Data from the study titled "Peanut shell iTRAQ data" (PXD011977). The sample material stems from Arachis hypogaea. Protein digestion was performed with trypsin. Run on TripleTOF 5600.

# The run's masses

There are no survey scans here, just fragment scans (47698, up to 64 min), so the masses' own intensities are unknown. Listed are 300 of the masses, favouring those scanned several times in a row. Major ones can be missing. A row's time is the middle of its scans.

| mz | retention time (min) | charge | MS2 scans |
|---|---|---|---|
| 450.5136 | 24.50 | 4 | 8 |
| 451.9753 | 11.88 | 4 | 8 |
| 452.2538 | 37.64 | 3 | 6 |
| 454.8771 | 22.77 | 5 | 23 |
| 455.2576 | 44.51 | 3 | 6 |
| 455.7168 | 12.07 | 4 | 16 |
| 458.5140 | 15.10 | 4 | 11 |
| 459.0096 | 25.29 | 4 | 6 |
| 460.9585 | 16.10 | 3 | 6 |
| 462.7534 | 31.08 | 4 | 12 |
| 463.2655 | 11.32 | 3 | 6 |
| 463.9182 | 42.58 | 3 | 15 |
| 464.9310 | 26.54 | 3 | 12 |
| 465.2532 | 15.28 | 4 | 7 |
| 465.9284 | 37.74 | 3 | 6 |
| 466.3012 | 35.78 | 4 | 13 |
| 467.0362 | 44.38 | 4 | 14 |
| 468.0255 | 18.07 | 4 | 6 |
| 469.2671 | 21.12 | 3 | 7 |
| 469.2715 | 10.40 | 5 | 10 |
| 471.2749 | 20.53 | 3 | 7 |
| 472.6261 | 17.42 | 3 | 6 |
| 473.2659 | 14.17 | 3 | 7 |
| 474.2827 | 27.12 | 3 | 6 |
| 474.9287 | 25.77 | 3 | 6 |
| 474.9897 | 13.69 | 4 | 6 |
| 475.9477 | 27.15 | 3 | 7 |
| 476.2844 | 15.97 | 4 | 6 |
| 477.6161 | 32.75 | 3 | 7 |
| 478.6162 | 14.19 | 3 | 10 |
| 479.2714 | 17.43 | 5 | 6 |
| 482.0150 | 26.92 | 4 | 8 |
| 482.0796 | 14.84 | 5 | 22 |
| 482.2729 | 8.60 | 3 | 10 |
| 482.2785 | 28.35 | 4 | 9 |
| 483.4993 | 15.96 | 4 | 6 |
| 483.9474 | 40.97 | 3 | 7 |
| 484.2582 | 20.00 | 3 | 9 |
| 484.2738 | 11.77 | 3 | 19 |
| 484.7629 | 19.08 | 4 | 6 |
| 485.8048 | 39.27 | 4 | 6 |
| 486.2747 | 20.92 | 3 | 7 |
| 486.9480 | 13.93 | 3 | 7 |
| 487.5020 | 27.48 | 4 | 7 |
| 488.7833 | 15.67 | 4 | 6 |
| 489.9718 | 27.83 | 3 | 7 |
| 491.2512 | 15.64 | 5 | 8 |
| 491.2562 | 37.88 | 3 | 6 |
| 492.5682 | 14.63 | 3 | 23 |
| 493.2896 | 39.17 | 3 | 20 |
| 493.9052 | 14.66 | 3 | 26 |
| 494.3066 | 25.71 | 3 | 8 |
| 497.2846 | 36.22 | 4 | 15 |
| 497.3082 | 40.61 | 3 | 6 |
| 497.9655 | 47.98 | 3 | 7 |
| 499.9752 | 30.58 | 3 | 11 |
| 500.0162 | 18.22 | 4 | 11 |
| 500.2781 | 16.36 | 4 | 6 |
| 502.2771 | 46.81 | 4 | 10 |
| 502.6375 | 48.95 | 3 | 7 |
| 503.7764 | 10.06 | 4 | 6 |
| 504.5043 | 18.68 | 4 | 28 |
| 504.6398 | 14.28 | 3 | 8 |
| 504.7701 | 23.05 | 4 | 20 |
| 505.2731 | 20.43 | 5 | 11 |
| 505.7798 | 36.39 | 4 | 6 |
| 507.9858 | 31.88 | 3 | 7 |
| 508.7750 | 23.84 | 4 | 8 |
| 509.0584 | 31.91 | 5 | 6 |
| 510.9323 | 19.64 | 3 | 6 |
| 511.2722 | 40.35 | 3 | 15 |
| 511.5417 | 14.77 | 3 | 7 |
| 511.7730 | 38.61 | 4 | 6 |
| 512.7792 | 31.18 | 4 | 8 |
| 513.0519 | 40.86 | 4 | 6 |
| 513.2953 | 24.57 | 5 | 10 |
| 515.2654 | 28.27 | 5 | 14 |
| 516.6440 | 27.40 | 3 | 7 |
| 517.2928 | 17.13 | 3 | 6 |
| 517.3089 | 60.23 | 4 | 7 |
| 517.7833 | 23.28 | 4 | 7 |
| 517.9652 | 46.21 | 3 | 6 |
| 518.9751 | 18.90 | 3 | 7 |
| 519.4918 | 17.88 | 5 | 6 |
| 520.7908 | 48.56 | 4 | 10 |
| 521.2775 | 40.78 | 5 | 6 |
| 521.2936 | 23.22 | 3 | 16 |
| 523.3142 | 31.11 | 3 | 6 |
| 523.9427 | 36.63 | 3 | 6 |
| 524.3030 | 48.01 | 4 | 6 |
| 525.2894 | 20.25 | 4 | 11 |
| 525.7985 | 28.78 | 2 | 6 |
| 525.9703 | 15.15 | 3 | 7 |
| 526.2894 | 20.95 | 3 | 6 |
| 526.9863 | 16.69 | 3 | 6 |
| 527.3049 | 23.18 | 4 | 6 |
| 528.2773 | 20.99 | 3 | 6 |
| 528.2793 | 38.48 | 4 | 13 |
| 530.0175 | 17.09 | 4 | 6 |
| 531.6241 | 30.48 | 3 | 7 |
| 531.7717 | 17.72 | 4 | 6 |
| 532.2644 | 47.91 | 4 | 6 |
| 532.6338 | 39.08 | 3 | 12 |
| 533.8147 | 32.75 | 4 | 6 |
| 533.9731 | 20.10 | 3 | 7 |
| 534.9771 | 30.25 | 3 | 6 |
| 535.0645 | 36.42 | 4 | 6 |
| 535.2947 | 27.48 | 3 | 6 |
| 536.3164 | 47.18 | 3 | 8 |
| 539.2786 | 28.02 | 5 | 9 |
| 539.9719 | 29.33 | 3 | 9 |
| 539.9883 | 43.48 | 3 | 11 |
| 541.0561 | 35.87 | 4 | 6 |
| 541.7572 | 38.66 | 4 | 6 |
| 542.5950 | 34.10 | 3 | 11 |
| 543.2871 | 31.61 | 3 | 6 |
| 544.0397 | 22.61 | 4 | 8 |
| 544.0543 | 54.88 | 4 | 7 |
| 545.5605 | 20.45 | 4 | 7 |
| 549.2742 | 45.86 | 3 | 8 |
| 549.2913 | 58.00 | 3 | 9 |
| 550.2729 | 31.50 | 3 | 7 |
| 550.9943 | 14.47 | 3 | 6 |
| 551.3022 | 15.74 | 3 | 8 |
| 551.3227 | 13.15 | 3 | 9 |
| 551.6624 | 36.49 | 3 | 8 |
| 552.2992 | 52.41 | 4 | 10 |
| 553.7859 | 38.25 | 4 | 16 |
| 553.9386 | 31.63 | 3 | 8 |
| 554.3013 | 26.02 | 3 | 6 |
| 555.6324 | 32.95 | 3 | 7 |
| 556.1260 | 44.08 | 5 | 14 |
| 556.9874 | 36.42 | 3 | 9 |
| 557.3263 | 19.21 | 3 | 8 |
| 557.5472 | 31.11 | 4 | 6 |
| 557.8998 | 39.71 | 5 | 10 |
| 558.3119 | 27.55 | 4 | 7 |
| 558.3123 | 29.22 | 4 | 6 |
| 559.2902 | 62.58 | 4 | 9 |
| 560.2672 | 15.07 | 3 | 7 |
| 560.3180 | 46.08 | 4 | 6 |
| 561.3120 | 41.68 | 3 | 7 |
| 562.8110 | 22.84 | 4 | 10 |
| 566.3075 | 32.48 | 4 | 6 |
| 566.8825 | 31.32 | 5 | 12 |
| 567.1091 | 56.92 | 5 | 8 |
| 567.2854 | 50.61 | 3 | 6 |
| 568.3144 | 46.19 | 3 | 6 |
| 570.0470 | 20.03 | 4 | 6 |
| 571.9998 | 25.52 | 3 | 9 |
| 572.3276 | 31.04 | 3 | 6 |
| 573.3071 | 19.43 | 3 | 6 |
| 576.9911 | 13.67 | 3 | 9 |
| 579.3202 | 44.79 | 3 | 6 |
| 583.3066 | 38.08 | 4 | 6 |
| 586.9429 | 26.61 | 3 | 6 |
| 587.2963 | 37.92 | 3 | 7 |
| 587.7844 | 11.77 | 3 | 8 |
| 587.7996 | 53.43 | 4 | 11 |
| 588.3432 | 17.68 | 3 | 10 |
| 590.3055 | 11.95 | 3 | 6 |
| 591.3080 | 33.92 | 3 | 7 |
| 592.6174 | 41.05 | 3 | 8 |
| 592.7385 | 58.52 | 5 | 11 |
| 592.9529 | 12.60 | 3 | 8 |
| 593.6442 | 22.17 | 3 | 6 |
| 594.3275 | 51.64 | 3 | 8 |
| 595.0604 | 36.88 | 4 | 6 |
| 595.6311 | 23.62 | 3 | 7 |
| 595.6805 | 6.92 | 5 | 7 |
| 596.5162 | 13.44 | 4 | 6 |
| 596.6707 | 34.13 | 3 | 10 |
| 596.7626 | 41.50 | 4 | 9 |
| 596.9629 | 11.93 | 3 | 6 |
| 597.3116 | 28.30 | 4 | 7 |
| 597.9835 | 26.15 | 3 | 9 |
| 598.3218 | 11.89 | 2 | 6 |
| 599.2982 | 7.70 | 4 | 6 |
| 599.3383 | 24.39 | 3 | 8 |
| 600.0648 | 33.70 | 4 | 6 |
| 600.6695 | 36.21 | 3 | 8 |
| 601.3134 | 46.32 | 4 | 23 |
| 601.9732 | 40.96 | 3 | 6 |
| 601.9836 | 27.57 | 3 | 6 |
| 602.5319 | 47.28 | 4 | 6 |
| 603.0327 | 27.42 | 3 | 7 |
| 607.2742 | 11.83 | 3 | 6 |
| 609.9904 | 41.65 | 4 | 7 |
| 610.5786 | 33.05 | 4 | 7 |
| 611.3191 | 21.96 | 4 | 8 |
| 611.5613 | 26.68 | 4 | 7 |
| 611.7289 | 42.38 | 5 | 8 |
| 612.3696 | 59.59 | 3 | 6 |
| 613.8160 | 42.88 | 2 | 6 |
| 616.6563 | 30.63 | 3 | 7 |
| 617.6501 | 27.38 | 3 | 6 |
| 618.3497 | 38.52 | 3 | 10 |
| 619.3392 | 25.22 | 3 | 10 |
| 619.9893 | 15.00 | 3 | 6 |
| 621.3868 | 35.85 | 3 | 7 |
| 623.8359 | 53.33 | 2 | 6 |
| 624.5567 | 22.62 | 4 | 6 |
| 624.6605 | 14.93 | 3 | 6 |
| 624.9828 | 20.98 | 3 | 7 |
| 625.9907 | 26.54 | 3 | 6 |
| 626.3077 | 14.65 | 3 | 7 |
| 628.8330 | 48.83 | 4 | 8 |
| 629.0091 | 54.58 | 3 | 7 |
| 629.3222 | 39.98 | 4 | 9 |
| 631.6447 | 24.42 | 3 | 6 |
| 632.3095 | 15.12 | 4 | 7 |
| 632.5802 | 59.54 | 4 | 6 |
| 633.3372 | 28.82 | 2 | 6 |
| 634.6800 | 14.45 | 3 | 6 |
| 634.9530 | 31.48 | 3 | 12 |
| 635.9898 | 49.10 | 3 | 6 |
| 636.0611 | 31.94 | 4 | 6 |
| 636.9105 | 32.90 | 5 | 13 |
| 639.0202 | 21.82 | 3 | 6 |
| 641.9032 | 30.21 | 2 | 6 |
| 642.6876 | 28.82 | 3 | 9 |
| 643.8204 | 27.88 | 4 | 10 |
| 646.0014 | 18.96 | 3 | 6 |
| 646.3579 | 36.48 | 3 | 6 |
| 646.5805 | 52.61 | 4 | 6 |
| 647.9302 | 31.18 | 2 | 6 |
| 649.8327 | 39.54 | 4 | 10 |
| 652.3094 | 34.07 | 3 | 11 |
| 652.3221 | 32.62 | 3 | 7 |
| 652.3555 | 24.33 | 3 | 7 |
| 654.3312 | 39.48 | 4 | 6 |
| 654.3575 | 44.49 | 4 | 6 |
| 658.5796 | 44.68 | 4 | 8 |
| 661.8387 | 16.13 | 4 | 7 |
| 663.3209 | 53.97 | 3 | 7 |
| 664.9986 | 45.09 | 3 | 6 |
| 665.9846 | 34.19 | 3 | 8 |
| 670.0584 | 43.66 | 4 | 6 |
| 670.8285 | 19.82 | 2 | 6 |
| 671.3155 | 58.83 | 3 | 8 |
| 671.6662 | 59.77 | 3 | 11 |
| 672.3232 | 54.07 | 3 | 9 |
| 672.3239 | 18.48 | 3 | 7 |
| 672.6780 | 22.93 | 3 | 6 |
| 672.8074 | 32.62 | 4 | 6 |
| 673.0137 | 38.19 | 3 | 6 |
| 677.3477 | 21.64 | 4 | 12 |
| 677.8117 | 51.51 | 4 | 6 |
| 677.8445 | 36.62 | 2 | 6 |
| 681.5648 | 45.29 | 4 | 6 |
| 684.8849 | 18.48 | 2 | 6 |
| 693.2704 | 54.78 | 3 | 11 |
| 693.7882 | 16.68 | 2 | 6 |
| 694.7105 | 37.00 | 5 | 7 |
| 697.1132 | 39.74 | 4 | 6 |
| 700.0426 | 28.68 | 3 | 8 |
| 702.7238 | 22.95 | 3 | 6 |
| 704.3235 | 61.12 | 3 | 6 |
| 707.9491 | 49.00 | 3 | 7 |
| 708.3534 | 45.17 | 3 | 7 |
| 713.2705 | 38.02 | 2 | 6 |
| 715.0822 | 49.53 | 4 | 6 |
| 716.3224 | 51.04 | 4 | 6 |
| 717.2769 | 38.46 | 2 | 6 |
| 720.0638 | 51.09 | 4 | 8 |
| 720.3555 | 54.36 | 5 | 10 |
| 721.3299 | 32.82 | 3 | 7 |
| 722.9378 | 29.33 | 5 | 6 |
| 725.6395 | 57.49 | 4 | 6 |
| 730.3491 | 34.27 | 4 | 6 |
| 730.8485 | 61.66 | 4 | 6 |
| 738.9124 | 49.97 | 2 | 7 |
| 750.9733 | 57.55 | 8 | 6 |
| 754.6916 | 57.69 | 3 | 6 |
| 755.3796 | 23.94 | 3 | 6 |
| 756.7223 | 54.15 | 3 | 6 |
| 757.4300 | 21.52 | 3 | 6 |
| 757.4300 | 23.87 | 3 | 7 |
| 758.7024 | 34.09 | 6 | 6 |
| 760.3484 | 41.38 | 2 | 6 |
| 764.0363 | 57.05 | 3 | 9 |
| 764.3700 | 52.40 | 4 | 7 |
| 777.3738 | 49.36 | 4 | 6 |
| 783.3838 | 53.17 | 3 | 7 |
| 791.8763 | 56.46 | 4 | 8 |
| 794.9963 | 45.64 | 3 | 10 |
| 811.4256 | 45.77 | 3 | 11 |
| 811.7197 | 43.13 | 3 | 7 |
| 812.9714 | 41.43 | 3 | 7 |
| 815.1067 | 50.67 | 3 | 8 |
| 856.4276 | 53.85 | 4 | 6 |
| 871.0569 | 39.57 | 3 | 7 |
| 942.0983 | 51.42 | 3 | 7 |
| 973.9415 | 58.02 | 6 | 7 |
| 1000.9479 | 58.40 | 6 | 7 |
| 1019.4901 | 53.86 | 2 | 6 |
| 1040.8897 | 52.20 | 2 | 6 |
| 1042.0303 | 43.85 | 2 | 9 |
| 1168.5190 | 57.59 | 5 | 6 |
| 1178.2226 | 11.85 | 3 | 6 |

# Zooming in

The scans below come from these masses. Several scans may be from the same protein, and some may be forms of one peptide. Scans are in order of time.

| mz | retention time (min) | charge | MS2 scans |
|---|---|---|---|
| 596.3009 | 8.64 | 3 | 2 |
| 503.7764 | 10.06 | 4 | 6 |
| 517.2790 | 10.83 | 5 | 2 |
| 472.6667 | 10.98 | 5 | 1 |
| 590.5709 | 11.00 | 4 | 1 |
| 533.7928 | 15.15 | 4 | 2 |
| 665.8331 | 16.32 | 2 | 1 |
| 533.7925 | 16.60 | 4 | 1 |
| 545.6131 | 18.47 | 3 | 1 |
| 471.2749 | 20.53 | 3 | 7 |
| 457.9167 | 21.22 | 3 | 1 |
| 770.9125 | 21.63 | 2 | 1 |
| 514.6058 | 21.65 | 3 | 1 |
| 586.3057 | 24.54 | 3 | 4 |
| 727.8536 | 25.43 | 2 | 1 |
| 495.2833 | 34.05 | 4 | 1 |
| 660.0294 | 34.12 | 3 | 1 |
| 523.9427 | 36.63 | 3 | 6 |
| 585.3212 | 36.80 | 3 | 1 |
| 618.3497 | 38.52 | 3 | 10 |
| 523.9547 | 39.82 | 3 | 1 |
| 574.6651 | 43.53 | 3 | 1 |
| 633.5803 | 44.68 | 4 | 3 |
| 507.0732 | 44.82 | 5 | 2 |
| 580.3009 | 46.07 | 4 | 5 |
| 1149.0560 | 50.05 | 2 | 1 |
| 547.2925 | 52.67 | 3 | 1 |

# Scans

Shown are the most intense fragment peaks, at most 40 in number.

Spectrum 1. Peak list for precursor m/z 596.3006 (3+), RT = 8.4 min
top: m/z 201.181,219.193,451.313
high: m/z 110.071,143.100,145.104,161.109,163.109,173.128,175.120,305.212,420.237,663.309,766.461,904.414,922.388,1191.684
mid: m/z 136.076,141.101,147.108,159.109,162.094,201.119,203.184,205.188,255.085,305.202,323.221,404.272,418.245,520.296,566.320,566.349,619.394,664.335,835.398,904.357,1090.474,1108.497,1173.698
ID: [iTRAQ8plex]-DQDGN[Deamidated]SVSLDK[iTRAQ8plex], probability 95%
Protein: Peroxiredoxin Q, chloroplastic (Ahy_B03g065230, A0A445A145)
Peaks accounted for:
* 451.313 = y1
* 566.349 = y2
* 766.461 = y4
* 420.237 = b1
* 663.309 = b3
* 835.398 = b5
* 922.388 = b6
* 1108.497 = b8
* 904.414 = b6-H2O
* 1090.474 = b8-H2O
* 520.296 = a2
* 305.212 = intact tag

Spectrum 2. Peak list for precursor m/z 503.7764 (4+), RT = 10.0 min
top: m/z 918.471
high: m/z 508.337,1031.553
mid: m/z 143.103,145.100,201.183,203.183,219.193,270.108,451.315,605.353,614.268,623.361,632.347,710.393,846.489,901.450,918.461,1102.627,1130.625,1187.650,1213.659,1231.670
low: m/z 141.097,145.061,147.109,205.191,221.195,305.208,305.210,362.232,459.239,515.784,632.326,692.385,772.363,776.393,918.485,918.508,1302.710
ID: [iTRAQ8plex]-GMRPGDIVTASN[Deamidated]GK[iTRAQ8plex], probability 95%
Protein: Cytosol aminopeptidase domain-containing protein (Ahy_A01g001368, A0A445EN18)
Peaks accounted for:
* 451.315 = y1
* 508.337 = y2
* 623.361 = y3
* 710.393 = y4
* 362.232 = b1
* 918.471 = b6
* 1031.553 = b7
* 1130.625 = b8
* 1231.670 = b9
* 1302.710 = b10
* 605.353 = y3-H2O
* 692.385 = y4-H2O
* 632.347 = b3-NH3
* 901.450 = b6-NH3
* 1213.659 = b9-H2O
* 1102.627 = a8
* 270.108 = int. PGD
* 305.210 = intact tag

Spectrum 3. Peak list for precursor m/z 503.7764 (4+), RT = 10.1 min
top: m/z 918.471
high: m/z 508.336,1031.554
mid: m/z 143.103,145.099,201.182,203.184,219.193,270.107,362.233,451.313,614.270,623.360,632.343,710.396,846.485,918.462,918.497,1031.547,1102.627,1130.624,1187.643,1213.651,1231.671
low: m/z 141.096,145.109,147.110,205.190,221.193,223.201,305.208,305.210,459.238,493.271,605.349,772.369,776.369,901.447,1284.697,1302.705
The same precursor as scan 2 and at about the same time. Shared peaks include scan 2's b7, b8, b9, b10, y1, y2, y3 and y4.
ID: [iTRAQ8plex]-GMRPGDIVTASN[Deamidated]GK[iTRAQ8plex], probability 90% or [iTRAQ8plex]-GMRPGDIVTASNGK[iTRAQ8plex] at M+1, probability 5%
Either deamidation, or the instrument picked a heavier isotope.
Protein: Cytosol aminopeptidase domain-containing protein (Ahy_A01g001368, A0A445EN18)
Peaks accounted for, taking the likeliest candidate:
* 451.313 = y1
* 508.336 = y2
* 623.360 = y3
* 710.396 = y4
* 362.233 = b1
* 493.271 = b2
* 918.471 = b6
* 1031.554 = b7
* 1130.624 = b8
* 1231.671 = b9
* 1302.705 = b10
* 605.349 = y3-H2O
* 632.343 = b3-NH3
* 901.447 = b6-NH3
* 1213.651 = b9-H2O
* 1284.697 = b10-H2O
* 1102.627 = a8
* 270.107 = int. PGD
* 305.210 = intact tag

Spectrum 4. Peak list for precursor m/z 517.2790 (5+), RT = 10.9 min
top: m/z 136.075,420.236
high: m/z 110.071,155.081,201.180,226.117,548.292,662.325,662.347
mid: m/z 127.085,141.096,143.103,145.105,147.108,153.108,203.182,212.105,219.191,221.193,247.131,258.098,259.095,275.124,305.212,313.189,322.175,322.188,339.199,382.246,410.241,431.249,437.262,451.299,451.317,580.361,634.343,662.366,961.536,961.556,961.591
ID: [iTRAQ8plex]-DQNYPGAIAIHHPNVAEK[iTRAQ8plex], probability 90%
Protein: Protease 1 (P15636, Achromobacter lyticus), a common contaminant
Peaks accounted for:
* 451.317 = y1
* 580.361 = y2
* 961.556 = y6
* 420.236 = b1
* 548.292 = b2
* 662.347 = b3
* 634.343 = a3
* 127.085 = int. PG-CO
* 155.081 = int. PG
* 212.105 = int. PN
* 226.117 = int. PGA
* 247.131 = int. HH-CO
* 275.124 = int. HH
* 313.189 = int. GAIA
* 322.188 = int. AIH
* 339.199 = int. PGAI
* 410.241 = int. PGAIA
* 110.071 = H immonium
* 136.075 = Y immonium
* 305.212 = intact tag

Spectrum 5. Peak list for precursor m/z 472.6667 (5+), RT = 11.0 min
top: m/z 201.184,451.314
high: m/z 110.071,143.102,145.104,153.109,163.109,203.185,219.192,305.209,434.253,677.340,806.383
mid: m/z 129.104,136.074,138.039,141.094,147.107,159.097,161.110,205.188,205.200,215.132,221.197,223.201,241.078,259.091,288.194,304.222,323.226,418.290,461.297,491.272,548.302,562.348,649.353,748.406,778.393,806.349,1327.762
ID: [iTRAQ8plex]-EGGEEIIAK[iTRAQ8plex]EDEK[iTRAQ8plex], probability 99%
Protein: Alpha-1,4 glucan phosphorylase (Ahy_A10g047551, A0A445B2U3)
Peaks accounted for:
* 451.314 = y1
* 1327.762 = y6
* 434.253 = b1
* 491.272 = b2
* 548.302 = b3
* 677.340 = b4
* 806.383 = b5
* 562.348 = y2-H2O
* 778.393 = a5
* 748.406 = int. AK[iTRAQ8plex]ED
* 305.209 = intact tag

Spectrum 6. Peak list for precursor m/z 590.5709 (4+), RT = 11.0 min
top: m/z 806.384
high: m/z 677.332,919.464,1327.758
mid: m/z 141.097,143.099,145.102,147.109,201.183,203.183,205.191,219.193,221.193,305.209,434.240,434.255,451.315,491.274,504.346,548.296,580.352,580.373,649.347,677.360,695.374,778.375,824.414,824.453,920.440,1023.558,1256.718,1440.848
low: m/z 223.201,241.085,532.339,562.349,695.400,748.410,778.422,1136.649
The same neutral mass as scan 5, at another charge and at about the same time. The peaks in common include scan 5's b1, b2, b3, b4, b5, y1 and y6.
ID: [iTRAQ8plex]-EGGEEIIAK[iTRAQ8plex]EDEK[iTRAQ8plex], probability 99%
Protein: Alpha-1,4 glucan phosphorylase (Ahy_A10g047551, A0A445B2U3)
Peaks accounted for:
* 451.315 = y1
* 580.352 = y2
* 695.400 = y3
* 824.414 = y4
* 1256.718 = y5
* 1327.758 = y6
* 1440.848 = y7
* 434.255 = b1
* 491.274 = b2
* 548.296 = b3
* 677.332 = b4
* 806.384 = b5
* 919.464 = b6
* 562.349 = y2-H2O
* 677.360 = y3-H2O
* 824.453 = b10-NH3++
* 649.347 = a4
* 778.375 = a5
* 504.346 = int. AK[iTRAQ8plex]
* 748.410 = int. AK[iTRAQ8plex]ED
* 305.209 = intact tag

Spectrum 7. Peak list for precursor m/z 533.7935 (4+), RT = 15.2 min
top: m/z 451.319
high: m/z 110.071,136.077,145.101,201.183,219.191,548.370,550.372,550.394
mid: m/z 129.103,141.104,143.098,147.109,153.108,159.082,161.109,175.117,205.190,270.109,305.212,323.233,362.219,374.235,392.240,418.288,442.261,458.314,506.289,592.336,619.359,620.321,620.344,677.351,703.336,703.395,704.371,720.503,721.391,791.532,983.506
ID: [iTRAQ8plex]-SNNTVYNATAAGIVK[iTRAQ8plex] at M+1, probability 85% or [iTRAQ8plex]-SNNTVYN[Deamidated]ATAAGIVK[iTRAQ8plex], probability 15%
Either deamidation, or the instrument picked a heavier isotope.
Protein: Cytochrome f (petA, A0A191UJ85)
Peaks accounted for, taking the likeliest candidate:
* 451.319 = y1
* 550.394 = y2
* 720.503 = y4
* 791.532 = y5
* 392.240 = b1
* 506.289 = b2
* 620.321 = b3
* 721.391 = b4
* 983.506 = b6
* 703.395 = b4-H2O
* 704.371 = b4-NH3
* 592.336 = a3
* 136.077 = Y immonium
* 305.212 = intact tag

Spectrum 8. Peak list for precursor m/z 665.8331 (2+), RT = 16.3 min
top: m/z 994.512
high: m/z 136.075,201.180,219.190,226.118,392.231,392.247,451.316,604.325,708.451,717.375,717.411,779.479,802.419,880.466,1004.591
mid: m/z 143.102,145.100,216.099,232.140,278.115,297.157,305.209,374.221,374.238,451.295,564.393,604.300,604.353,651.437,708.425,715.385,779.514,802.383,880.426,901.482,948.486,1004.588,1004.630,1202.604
ID: TGGLTVSLASPDGR, probability 90%
Protein: AT-hook motif nuclear-localized protein (Ahy_B04g071995, A0A444ZM48)
Peaks accounted for:
* 232.140 = y2
* 715.385 = y7
* 802.419 = y8
* 901.482 = y9
* 216.099 = b3

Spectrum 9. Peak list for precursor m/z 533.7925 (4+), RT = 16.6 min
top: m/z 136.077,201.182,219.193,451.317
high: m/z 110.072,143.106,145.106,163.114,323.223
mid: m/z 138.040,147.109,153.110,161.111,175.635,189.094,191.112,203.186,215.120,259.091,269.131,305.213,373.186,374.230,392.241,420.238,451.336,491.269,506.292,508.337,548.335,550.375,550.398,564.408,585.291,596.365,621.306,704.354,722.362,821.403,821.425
ID: [iTRAQ8plex]-SNN[Deamidated]TVYNATAAGIVK[iTRAQ8plex], probability 80% or [iTRAQ8plex]-SN[Deamidated]NTVYNATAAGIVK[iTRAQ8plex], probability 20%
The site of the modification is ambiguous.
Protein: Cytochrome f (petA, A0A191UJ85)
Peaks accounted for, taking the likeliest candidate:
* 451.317 = y1
* 550.375 = y2
* 392.241 = b1
* 506.292 = b2
* 621.306 = b3
* 722.362 = b4
* 821.425 = b5
* 704.354 = b4-H2O
* 136.077 = Y immonium
* 305.213 = intact tag

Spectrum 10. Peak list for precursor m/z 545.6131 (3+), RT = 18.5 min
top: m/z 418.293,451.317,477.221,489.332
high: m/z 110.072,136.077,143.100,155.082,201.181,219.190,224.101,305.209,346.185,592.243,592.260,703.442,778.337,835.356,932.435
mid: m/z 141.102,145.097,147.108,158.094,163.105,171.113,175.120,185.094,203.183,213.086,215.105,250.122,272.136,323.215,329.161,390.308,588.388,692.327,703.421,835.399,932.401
ID: [iTRAQ8plex]-IAVDPGSVDMGGGR, probability 99%
Protein: DEAD-box ATP-dependent RNA helicase (Ahy_B07g088496, A0A444YEL8)
Peaks accounted for:
* 175.120 = y1
* 346.185 = y4
* 477.221 = y5
* 592.243 = y6
* 778.337 = y8
* 835.356 = y9
* 932.435 = y10
* 418.293 = b1
* 489.332 = b2
* 588.388 = b3
* 703.421 = b4
* 158.094 = y1-NH3
* 215.105 = y2-NH3
* 272.136 = y3-NH3
* 329.161 = y4-NH3
* 390.308 = a1
* 155.082 = int. PG
* 171.113 = int. AV
* 185.094 = int. DP-CO
* 213.086 = int. DP
* 305.209 = intact tag

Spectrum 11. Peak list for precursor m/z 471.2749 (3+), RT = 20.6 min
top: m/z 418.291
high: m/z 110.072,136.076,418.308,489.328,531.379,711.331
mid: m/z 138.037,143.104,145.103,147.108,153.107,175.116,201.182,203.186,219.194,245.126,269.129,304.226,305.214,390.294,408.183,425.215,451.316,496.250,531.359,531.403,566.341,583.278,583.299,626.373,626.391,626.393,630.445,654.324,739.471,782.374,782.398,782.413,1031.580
ID: [iTRAQ8plex]-LIVAGASAYSR, probability 99%
Protein: Serine hydroxymethyltransferase (Ahy_B07g086518, A0A444Y9V9)
Peaks accounted for:
* 175.116 = y1
* 425.215 = y3
* 496.250 = y4
* 583.278 = y5
* 654.324 = y6
* 711.331 = y7
* 782.374 = y8
* 418.291 = b1
* 531.379 = b2
* 630.445 = b3
* 245.126 = y2-NH3
* 408.183 = y3-NH3
* 390.294 = a1
* 136.076 = Y immonium
* 305.214 = intact tag

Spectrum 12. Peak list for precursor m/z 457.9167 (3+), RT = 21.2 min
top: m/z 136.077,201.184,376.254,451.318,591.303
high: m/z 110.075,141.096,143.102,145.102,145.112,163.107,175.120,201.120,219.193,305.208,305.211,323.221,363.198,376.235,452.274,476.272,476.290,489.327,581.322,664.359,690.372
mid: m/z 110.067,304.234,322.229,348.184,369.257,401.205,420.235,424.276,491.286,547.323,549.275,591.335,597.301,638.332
ID: [iTRAQ8plex]-FETVDLTSR, probability 99%
Protein: DUF7906 domain-containing protein (Ahy_A01g001087, A0A445EMB8)
Peaks accounted for:
* 175.120 = y1
* 363.198 = y3
* 476.290 = y4
* 591.303 = y5
* 690.372 = y6
* 452.274 = b1
* 581.322 = b2
* 664.359 = b3-H2O
* 424.276 = a1
* 305.211 = intact tag

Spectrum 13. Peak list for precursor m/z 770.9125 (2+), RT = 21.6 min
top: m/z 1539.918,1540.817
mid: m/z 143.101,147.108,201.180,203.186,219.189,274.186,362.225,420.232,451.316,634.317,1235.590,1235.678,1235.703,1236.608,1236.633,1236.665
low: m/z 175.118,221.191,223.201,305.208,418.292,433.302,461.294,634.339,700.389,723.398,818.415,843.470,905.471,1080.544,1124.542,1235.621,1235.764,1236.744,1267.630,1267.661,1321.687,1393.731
ID: [iTRAQ8plex]-GVFDQVTTDVR, probability 90%
Protein: Lipid phosphate phosphatase (DS421_19g672260, A0A6B9VCR2)
Peaks accounted for:
* 175.118 = y1
* 274.186 = y2
* 818.415 = y7
* 1080.544 = y9
* 362.225 = b1
* 461.294 = b2
* 723.398 = b4
* 1267.661 = b9
* 433.302 = a2
* 1540.817 = precursor
* 305.208 = intact tag

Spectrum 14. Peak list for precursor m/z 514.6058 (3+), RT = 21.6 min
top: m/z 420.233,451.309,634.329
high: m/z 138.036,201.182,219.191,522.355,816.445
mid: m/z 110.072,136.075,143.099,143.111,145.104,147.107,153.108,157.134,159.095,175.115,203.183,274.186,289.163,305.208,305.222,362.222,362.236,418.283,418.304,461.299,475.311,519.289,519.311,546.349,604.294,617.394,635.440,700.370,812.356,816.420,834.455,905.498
ID: [iTRAQ8plex]-GVFDQVTTDVR at M+1, probability 70% or something else, probability 30%
Protein: Lipid phosphate phosphatase (DS421_19g672260, A0A6B9VCR2), if the peptide is right
Peaks accounted for:
* 175.115 = y1
* 274.186 = y2
* 362.236 = b1
* 461.299 = b2
* 834.455 = b5-NH3
* 305.208 = intact tag

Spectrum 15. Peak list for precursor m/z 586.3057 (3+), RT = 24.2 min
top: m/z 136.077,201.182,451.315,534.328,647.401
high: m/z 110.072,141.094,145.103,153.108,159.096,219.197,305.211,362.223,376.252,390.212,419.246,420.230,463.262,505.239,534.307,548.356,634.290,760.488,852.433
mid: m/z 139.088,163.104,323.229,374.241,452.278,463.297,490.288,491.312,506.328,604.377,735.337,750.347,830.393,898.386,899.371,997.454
ID: [iTRAQ8plex]-GTAILVYTEDQSR, probability 99%
Protein: DEAD-box ATP-dependent RNA helicase (Ahy_B07g088496, A0A444YEL8)
Peaks accounted for:
* 390.212 = y3
* 505.239 = y4
* 634.290 = y5
* 735.337 = y6
* 898.386 = y7
* 997.454 = y8
* 362.223 = b1
* 463.297 = b2
* 534.328 = b3
* 647.401 = b4
* 760.488 = b5
* 506.328 = a3
* 136.077 = Y immonium
* 305.211 = intact tag

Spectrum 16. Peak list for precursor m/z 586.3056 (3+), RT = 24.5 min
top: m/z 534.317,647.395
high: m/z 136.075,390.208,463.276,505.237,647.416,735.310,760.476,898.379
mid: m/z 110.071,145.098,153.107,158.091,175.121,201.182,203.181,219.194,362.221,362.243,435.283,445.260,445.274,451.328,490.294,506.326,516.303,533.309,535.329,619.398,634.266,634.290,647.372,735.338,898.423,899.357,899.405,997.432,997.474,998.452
The same precursor as scan 15 and at about the same time. Shared peaks include that scan's b4, b5, y3, y4, y5, y6, y7 and y8.
ID: [iTRAQ8plex]-GTAILVYTEDQSR, probability 99%
Protein: DEAD-box ATP-dependent RNA helicase (Ahy_B07g088496, A0A444YEL8)
Peaks accounted for:
* 175.121 = y1
* 390.208 = y3
* 505.237 = y4
* 634.290 = y5
* 735.338 = y6
* 898.379 = y7
* 997.474 = y8
* 362.243 = b1
* 463.276 = b2
* 534.317 = b3
* 647.395 = b4
* 760.476 = b5
* 158.091 = y1-NH3
* 445.274 = b2-H2O
* 516.303 = b3-H2O
* 435.283 = a2
* 506.326 = a3
* 619.398 = a4
* 136.075 = Y immonium
* 535.329 = b3 M+1

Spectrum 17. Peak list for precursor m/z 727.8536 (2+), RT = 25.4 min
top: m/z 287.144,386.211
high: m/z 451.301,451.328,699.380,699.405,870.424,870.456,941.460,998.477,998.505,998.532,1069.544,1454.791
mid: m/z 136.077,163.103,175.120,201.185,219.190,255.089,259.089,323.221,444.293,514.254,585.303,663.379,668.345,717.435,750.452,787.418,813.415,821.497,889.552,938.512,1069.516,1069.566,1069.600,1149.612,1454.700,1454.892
ID: [Acetyl]-MIVAGAGNPAINER, probability 99%
Protein: a variant or close relative of Fe2OG dioxygenase domain-containing protein (Ahy_B05g074052, A0A444YXU3)
Peaks accounted for:
* 175.120 = y1
* 699.380 = y6
* 813.415 = y7
* 870.456 = y8
* 998.505 = y10
* 1069.544 = y11
* 287.144 = b2
* 386.211 = b3
* 585.303 = b6

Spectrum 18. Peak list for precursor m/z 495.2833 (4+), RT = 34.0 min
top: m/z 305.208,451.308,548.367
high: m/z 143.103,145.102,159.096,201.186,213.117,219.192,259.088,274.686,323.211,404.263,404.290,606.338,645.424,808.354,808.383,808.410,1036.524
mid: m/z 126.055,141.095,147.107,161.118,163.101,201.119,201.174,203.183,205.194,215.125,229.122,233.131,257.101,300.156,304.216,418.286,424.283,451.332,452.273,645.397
ID: [iTRAQ8plex]-VSDSDLDALLPPK[iTRAQ8plex], probability 99%
Protein: SUI1 domain-containing protein (Ahy_A08g040719, A0A445C052)
Peaks accounted for:
* 451.308 = y1
* 548.367 = y2
* 274.686 = y2++
* 645.424 = y3
* 323.211 = y3++
* 404.290 = b1
* 606.338 = b3
* 808.410 = b5
* 1036.524 = b7
* 300.156 = int. LDA
* 305.208 = intact tag

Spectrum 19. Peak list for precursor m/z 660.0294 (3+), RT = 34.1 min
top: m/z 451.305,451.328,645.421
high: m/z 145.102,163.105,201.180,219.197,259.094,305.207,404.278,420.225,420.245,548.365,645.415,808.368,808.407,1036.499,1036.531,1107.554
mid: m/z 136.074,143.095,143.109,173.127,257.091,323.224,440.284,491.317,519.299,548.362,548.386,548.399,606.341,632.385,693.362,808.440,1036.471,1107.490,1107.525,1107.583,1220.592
Same neutral mass as scan 18, in a different charge state and at about the same time. The peaks in common include scan 18's b3, b5, y2 and y3.
ID: [iTRAQ8plex]-VSDSDLDALLPPK[iTRAQ8plex], probability 99%
Protein: SUI1 domain-containing protein (Ahy_A08g040719, A0A445C052)
Peaks accounted for:
* 451.328 = y1
* 548.365 = y2
* 645.421 = y3
* 323.224 = y3++
* 404.278 = b1
* 491.317 = b2
* 606.341 = b3
* 693.362 = b4
* 808.407 = b5
* 1036.499 = b7
* 1107.554 = b8
* 1220.592 = b9
* 305.207 = intact tag

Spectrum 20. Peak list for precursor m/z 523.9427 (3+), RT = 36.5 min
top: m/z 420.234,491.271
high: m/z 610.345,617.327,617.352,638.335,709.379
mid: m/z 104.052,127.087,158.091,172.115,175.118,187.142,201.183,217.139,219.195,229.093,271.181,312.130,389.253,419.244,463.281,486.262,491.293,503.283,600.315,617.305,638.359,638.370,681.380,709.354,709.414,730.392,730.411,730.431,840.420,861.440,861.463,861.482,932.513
ID: [iTRAQ8plex]-DAFAMINNTLR, probability 99%
Protein: CRAL-TRIO domain-containing protein (Ahy_B03g067310, A0A445A6E5)
Peaks accounted for:
* 175.118 = y1
* 389.253 = y3
* 503.283 = y4
* 617.327 = y5
* 730.411 = y6
* 861.463 = y7
* 932.513 = y8
* 420.234 = b1
* 491.271 = b2
* 638.335 = b3
* 709.379 = b4
* 840.420 = b5
* 158.091 = y1-NH3
* 271.181 = y2-NH3
* 486.262 = y4-NH3
* 600.315 = y5-NH3
* 463.281 = a2
* 610.345 = a3
* 681.380 = a4
* 229.093 = int. NN
* 104.052 = M immonium

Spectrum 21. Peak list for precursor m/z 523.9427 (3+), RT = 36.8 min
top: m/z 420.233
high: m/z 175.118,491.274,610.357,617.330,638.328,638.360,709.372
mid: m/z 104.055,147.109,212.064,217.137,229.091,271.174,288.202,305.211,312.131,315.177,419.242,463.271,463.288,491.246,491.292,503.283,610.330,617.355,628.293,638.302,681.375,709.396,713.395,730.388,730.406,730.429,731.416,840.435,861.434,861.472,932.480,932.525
The same precursor as scan 20 and at about the same time. The peaks in common include scan 20's b1, b2, b4, b5, y1, y4, y5 and y7.
ID: [iTRAQ8plex]-DAFAMINNTLR, probability 99%
Protein: CRAL-TRIO domain-containing protein (Ahy_B03g067310, A0A445A6E5)
Peaks accounted for:
* 175.118 = y1
* 288.202 = y2
* 503.283 = y4
* 617.330 = y5
* 730.429 = y6
* 861.472 = y7
* 932.480 = y8
* 420.233 = b1
* 491.274 = b2
* 638.360 = b3
* 709.372 = b4
* 840.435 = b5
* 271.174 = y2-NH3
* 713.395 = y6-NH3
* 463.288 = a2
* 610.357 = a3
* 681.375 = a4
* 229.091 = int. NN
* 104.055 = M immonium
* 305.211 = intact tag

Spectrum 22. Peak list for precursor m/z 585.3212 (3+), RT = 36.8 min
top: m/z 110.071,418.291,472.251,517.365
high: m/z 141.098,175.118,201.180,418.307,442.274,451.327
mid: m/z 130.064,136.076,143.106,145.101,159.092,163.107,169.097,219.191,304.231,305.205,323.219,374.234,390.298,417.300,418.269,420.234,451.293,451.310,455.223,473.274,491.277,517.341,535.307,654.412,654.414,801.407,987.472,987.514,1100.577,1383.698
ID: [iTRAQ8plex]-LVHLWTLDPAER, probability 99%
Protein: Annexin (Ahy_A07g035392, A0A445CDT0)
Peaks accounted for:
* 175.118 = y1
* 472.251 = y4
* 801.407 = y7
* 987.472 = y8
* 1100.577 = y9
* 418.291 = b1
* 517.365 = b2
* 654.414 = b3
* 455.223 = y4-NH3
* 390.298 = a1
* 169.097 = int. PA
* 110.071 = H immonium
* 159.092 = W immonium

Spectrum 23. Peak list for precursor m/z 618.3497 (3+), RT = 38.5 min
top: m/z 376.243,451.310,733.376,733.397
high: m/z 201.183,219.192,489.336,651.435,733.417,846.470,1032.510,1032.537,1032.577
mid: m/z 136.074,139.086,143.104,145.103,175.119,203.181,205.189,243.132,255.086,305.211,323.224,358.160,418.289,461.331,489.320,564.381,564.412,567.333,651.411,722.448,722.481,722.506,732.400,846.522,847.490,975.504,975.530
ID: [iTRAQ8plex]-ALEDIEGVASLK[iTRAQ8plex], probability 99%
Protein: Uncharacterized protein (Ahy_A05g022469, A0A445D0U1)
Peaks accounted for:
* 451.310 = y1
* 564.412 = y2
* 651.435 = y3
* 722.481 = y4
* 376.243 = b1
* 489.336 = b2
* 733.397 = b4
* 846.470 = b5
* 975.530 = b6
* 1032.537 = b7
* 461.331 = a2
* 243.132 = int. LE
* 358.160 = int. LED
* 305.211 = intact tag

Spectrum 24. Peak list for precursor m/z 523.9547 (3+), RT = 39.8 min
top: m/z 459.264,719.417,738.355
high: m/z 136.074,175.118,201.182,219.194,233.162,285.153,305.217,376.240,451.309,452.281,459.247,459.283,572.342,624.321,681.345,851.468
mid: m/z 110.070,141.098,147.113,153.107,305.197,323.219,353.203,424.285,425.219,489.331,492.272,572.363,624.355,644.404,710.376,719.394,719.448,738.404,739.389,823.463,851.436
ID: [iTRAQ8plex]-FGDGGIFIGNLR, probability 99%
Protein: Zinc metallopeptidase EGY3, chloroplastic (Ahy_B05g078536, A0A444Z7C3)
Peaks accounted for:
* 175.118 = y1
* 459.264 = y4
* 572.342 = y5
* 719.417 = y6
* 452.281 = b1
* 624.321 = b3
* 681.345 = b4
* 738.355 = b5
* 851.468 = b6
* 424.285 = a1
* 710.376 = a5
* 823.463 = a6
* 285.153 = int. IGN

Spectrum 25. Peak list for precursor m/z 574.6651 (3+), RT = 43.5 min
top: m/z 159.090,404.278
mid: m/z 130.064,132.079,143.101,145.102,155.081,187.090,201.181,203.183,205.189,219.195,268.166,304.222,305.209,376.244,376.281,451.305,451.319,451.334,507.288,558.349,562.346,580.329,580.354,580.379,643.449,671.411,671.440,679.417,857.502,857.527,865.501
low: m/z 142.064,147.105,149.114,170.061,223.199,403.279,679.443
ID: [iTRAQ8plex]-VPGLWWVEK[iTRAQ8plex], probability 99%
Protein: Phospholipase A1 (Ahy_B03g066632, A0A445A4R0)
Peaks accounted for:
* 451.319 = y1
* 580.354 = y2
* 679.417 = y3
* 865.501 = y4
* 404.278 = b1
* 558.349 = b3
* 671.440 = b4
* 857.527 = b5
* 562.346 = y2-H2O
* 376.281 = a1
* 155.081 = int. PG
* 268.166 = int. PGL
* 159.090 = W immonium
* 305.209 = intact tag

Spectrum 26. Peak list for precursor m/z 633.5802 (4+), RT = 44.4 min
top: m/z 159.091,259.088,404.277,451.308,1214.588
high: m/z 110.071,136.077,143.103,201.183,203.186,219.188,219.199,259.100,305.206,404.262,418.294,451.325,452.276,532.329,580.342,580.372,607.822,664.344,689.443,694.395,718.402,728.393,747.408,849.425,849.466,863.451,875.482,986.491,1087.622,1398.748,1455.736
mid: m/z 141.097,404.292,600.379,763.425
ID: [iTRAQ8plex]-VQWMHIDLAGPVWNEK[iTRAQ8plex], probability 99%
Protein: Cytosol aminopeptidase domain-containing protein (Ahy_A01g001368, A0A445EN18)
Peaks accounted for:
* 451.325 = y1
* 580.372 = y2
* 694.395 = y3
* 404.277 = b1
* 532.329 = b2
* 718.402 = b3
* 849.466 = b4
* 986.491 = b5
* 1214.588 = b7
* 607.822 = b7++
* 664.344 = b8++
* 1398.748 = b9
* 1455.736 = b10
* 728.393 = b10++
* 863.451 = y4-NH3
* 110.071 = H immonium
* 159.091 = W immonium
* 305.206 = intact tag

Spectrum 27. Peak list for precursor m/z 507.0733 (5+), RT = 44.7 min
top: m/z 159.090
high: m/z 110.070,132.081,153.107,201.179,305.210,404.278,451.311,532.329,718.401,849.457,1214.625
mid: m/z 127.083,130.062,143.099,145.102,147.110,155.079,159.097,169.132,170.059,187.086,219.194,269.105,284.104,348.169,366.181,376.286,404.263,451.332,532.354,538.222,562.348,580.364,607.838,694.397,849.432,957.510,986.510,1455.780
Same neutral mass as scan 26, at another charge and at about the same time. Shared peaks include scan 26's b1, b2, b3, b4, b5, y2 and y3.
ID: [iTRAQ8plex]-VQWMHIDLAGPVWNEK[iTRAQ8plex], probability 99%
Protein: Cytosol aminopeptidase domain-containing protein (Ahy_A01g001368, A0A445EN18)
Peaks accounted for:
* 451.311 = y1
* 580.364 = y2
* 694.397 = y3
* 404.278 = b1
* 532.329 = b2
* 718.401 = b3
* 849.457 = b4
* 986.510 = b5
* 1214.625 = b7
* 607.838 = b7++
* 1455.780 = b10
* 562.348 = y2-H2O
* 376.286 = a1
* 127.083 = int. GP-CO
* 155.079 = int. GP
* 269.105 = int. MH
* 366.181 = int. HID
* 110.070 = H immonium
* 159.090 = W immonium
* 305.210 = intact tag

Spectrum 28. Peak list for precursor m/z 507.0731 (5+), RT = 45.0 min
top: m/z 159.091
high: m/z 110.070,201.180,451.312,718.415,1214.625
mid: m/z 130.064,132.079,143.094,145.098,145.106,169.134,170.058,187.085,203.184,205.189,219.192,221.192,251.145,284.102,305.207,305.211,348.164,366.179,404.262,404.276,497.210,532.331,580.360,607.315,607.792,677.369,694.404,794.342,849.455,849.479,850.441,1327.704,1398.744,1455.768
Same precursor as scan 27 and at about the same time. Shared peaks include scan 27's b2, b3, b4, b7, b10, y1, y2 and y3.
ID: [iTRAQ8plex]-VQWMHIDLAGPVWNEK[iTRAQ8plex], probability 99%
Protein: Cytosol aminopeptidase domain-containing protein (Ahy_A01g001368, A0A445EN18)
Peaks accounted for:
* 451.312 = y1
* 580.360 = y2
* 694.404 = y3
* 404.276 = b1
* 532.331 = b2
* 718.415 = b3
* 849.455 = b4
* 1214.625 = b7
* 1327.704 = b8
* 1398.744 = b9
* 1455.768 = b10
* 677.369 = y3-NH3
* 251.145 = int. HI
* 366.179 = int. HID
* 497.210 = int. MHID
* 110.070 = H immonium
* 159.091 = W immonium
* 305.211 = intact tag

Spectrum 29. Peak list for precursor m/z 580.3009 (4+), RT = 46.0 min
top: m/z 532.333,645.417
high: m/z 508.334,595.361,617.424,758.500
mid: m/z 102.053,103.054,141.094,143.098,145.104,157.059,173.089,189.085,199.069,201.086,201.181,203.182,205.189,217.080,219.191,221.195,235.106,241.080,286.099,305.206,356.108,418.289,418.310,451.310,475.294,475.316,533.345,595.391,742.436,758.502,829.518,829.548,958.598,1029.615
ID: [iTRAQ8plex]-LGGLLAEASSEEDFSGK[iTRAQ8plex], probability 99%
Protein: Cytosol aminopeptidase domain-containing protein (Ahy_A01g001368, A0A445EN18)
Peaks accounted for:
* 451.310 = y1
* 508.334 = y2
* 595.361 = y3
* 742.436 = y4
* 418.289 = b1
* 475.316 = b2
* 532.333 = b3
* 645.417 = b4
* 758.502 = b5
* 829.548 = b6
* 958.598 = b7
* 1029.615 = b8
* 617.424 = a4
* 173.089 = int. AE-CO
* 189.085 = int. SE-CO
* 199.069 = int. SE-H2O
* 201.086 = int. AE
* 217.080 = int. SE
* 235.106 = int. FS
* 102.053 = E immonium
* 305.206 = intact tag
* 533.345 = b3 M+1

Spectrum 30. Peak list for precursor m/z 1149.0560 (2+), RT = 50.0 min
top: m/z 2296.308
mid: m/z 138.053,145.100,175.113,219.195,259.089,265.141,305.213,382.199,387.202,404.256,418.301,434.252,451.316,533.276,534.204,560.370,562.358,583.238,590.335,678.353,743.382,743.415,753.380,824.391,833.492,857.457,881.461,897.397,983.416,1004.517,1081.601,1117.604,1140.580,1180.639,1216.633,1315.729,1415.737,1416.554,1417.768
ID: none found

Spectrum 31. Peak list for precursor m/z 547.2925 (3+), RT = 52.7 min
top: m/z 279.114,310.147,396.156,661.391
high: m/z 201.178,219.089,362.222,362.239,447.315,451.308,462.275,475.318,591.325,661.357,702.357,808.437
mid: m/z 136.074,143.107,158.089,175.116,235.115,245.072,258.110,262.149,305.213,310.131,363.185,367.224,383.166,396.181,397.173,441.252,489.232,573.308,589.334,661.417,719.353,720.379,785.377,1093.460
ID: [iTRAQ8plex]-GIADFLQEVTSR, probability 99%
Protein: Malic enzyme (Ahy_A09g046418, A0A445BPR5)
Peaks accounted for:
* 175.116 = y1
* 262.149 = y2
* 363.185 = y3
* 462.275 = y4
* 591.325 = y5
* 719.353 = y6
* 362.239 = b1
* 475.318 = b2
* 661.391 = b4
* 808.437 = b5
* 158.089 = y1-NH3
* 573.308 = y5-H2O
* 702.357 = y6-NH3
* 447.315 = a2
* 305.213 = intact tag

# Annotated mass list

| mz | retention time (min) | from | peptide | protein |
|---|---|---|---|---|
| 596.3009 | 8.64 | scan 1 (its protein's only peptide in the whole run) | [iTRAQ8plex]-DQDGN[Deamidated]SVSLDK[iTRAQ8plex] | Peroxiredoxin Q, chloroplastic (A0A445A145) (rests on one peptide) |
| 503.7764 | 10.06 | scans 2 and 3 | [iTRAQ8plex]-GMRPGDIVTASN[Deamidated]GK[iTRAQ8plex] | Cytosol aminopeptidase domain-containing protein (A0A445EN18) |
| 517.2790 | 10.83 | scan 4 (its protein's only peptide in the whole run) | [iTRAQ8plex]-DQNYPGAIAIHHPNVAEK[iTRAQ8plex] | Protease 1 (P15636) of Achromobacter lyticus, a contaminant (rests on one peptide) |
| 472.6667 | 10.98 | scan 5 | [iTRAQ8plex]-EGGEEIIAK[iTRAQ8plex]EDEK[iTRAQ8plex] | Alpha-1,4 glucan phosphorylase (A0A445B2U3) |
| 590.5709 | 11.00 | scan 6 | [iTRAQ8plex]-EGGEEIIAK[iTRAQ8plex]EDEK[iTRAQ8plex] | Alpha-1,4 glucan phosphorylase (A0A445B2U3) |
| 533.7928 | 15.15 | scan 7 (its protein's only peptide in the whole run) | [iTRAQ8plex]-SNNTVYNATAAGIVK[iTRAQ8plex] at M+1 | petA (rests on one peptide) |
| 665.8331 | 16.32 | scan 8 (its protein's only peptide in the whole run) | TGGLTVSLASPDGR | AT-hook motif nuclear-localized protein (A0A444ZM48) (rests on one peptide) |
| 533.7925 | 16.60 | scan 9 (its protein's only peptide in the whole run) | [iTRAQ8plex]-SNN[Deamidated]TVYNATAAGIVK[iTRAQ8plex] (site uncertain) | petA (rests on one peptide) |
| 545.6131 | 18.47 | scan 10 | [iTRAQ8plex]-IAVDPGSVDMGGGR | DEAD-box ATP-dependent RNA helicase (A0A444YEL8) |
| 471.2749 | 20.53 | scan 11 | [iTRAQ8plex]-LIVAGASAYSR | Serine hydroxymethyltransferase (A0A444Y9V9) |
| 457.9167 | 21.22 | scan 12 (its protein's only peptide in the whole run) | [iTRAQ8plex]-FETVDLTSR | DUF7906 domain-containing protein (A0A445EMB8) (rests on one peptide) |
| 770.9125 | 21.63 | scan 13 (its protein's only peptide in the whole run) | [iTRAQ8plex]-GVFDQVTTDVR | Lipid phosphate phosphatase (A0A6B9VCR2) (rests on one peptide) |
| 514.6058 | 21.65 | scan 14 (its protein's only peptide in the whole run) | [iTRAQ8plex]-GVFDQVTTDVR at M+1 (uncertain) | Lipid phosphate phosphatase (A0A6B9VCR2), if the peptide is right (rests on one peptide) |
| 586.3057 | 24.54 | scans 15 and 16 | [iTRAQ8plex]-GTAILVYTEDQSR | DEAD-box ATP-dependent RNA helicase (A0A444YEL8) |
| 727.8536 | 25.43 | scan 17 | [Acetyl]-MIVAGAGNPAINER | a variant or close relative of Fe2OG dioxygenase domain-containing protein (A0A444YXU3) |
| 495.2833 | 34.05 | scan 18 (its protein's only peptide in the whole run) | [iTRAQ8plex]-VSDSDLDALLPPK[iTRAQ8plex] | SUI1 domain-containing protein (A0A445C052) (rests on one peptide) |
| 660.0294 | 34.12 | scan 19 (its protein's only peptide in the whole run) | [iTRAQ8plex]-VSDSDLDALLPPK[iTRAQ8plex] | SUI1 domain-containing protein (A0A445C052) (rests on one peptide) |
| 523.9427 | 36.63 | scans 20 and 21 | [iTRAQ8plex]-DAFAMINNTLR | CRAL-TRIO domain-containing protein (A0A445A6E5) |
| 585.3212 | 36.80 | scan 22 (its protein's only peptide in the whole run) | [iTRAQ8plex]-LVHLWTLDPAER | Annexin (A0A445CDT0) (rests on one peptide) |
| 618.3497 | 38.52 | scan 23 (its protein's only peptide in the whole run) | [iTRAQ8plex]-ALEDIEGVASLK[iTRAQ8plex] | Uncharacterized protein (A0A445D0U1) (rests on one peptide) |
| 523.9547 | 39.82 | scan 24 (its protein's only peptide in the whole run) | [iTRAQ8plex]-FGDGGIFIGNLR | Zinc metallopeptidase EGY3, chloroplastic (A0A444Z7C3) (rests on one peptide) |
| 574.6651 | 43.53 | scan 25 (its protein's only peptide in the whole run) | [iTRAQ8plex]-VPGLWWVEK[iTRAQ8plex] | Phospholipase A1 (A0A445A4R0) (rests on one peptide) |
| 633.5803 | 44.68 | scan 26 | [iTRAQ8plex]-VQWMHIDLAGPVWNEK[iTRAQ8plex] | Cytosol aminopeptidase domain-containing protein (A0A445EN18) |
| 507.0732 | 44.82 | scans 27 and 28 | [iTRAQ8plex]-VQWMHIDLAGPVWNEK[iTRAQ8plex] | Cytosol aminopeptidase domain-containing protein (A0A445EN18) |
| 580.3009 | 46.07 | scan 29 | [iTRAQ8plex]-LGGLLAEASSEEDFSGK[iTRAQ8plex] | Cytosol aminopeptidase domain-containing protein (A0A445EN18) |
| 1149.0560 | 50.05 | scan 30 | unassigned | - |
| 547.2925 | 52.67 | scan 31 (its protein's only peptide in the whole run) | [iTRAQ8plex]-GIADFLQEVTSR | Malic enzyme (A0A445BPR5) (rests on one peptide) |

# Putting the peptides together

- Scans 2, 3, 26, 27, 28 and 29: 3 peptides of Cytosol aminopeptidase domain-containing protein (Ahy_A01g001368, A0A445EN18). These scans cover residues 117-133, 407-420 and 538-553 of its 576 residues.
- Scans 10, 15 and 16: 2 peptides of DEAD-box ATP-dependent RNA helicase (Ahy_B07g088496, A0A444YEL8). These scans cover residues 496-508 and 527-540 of its 683 residues.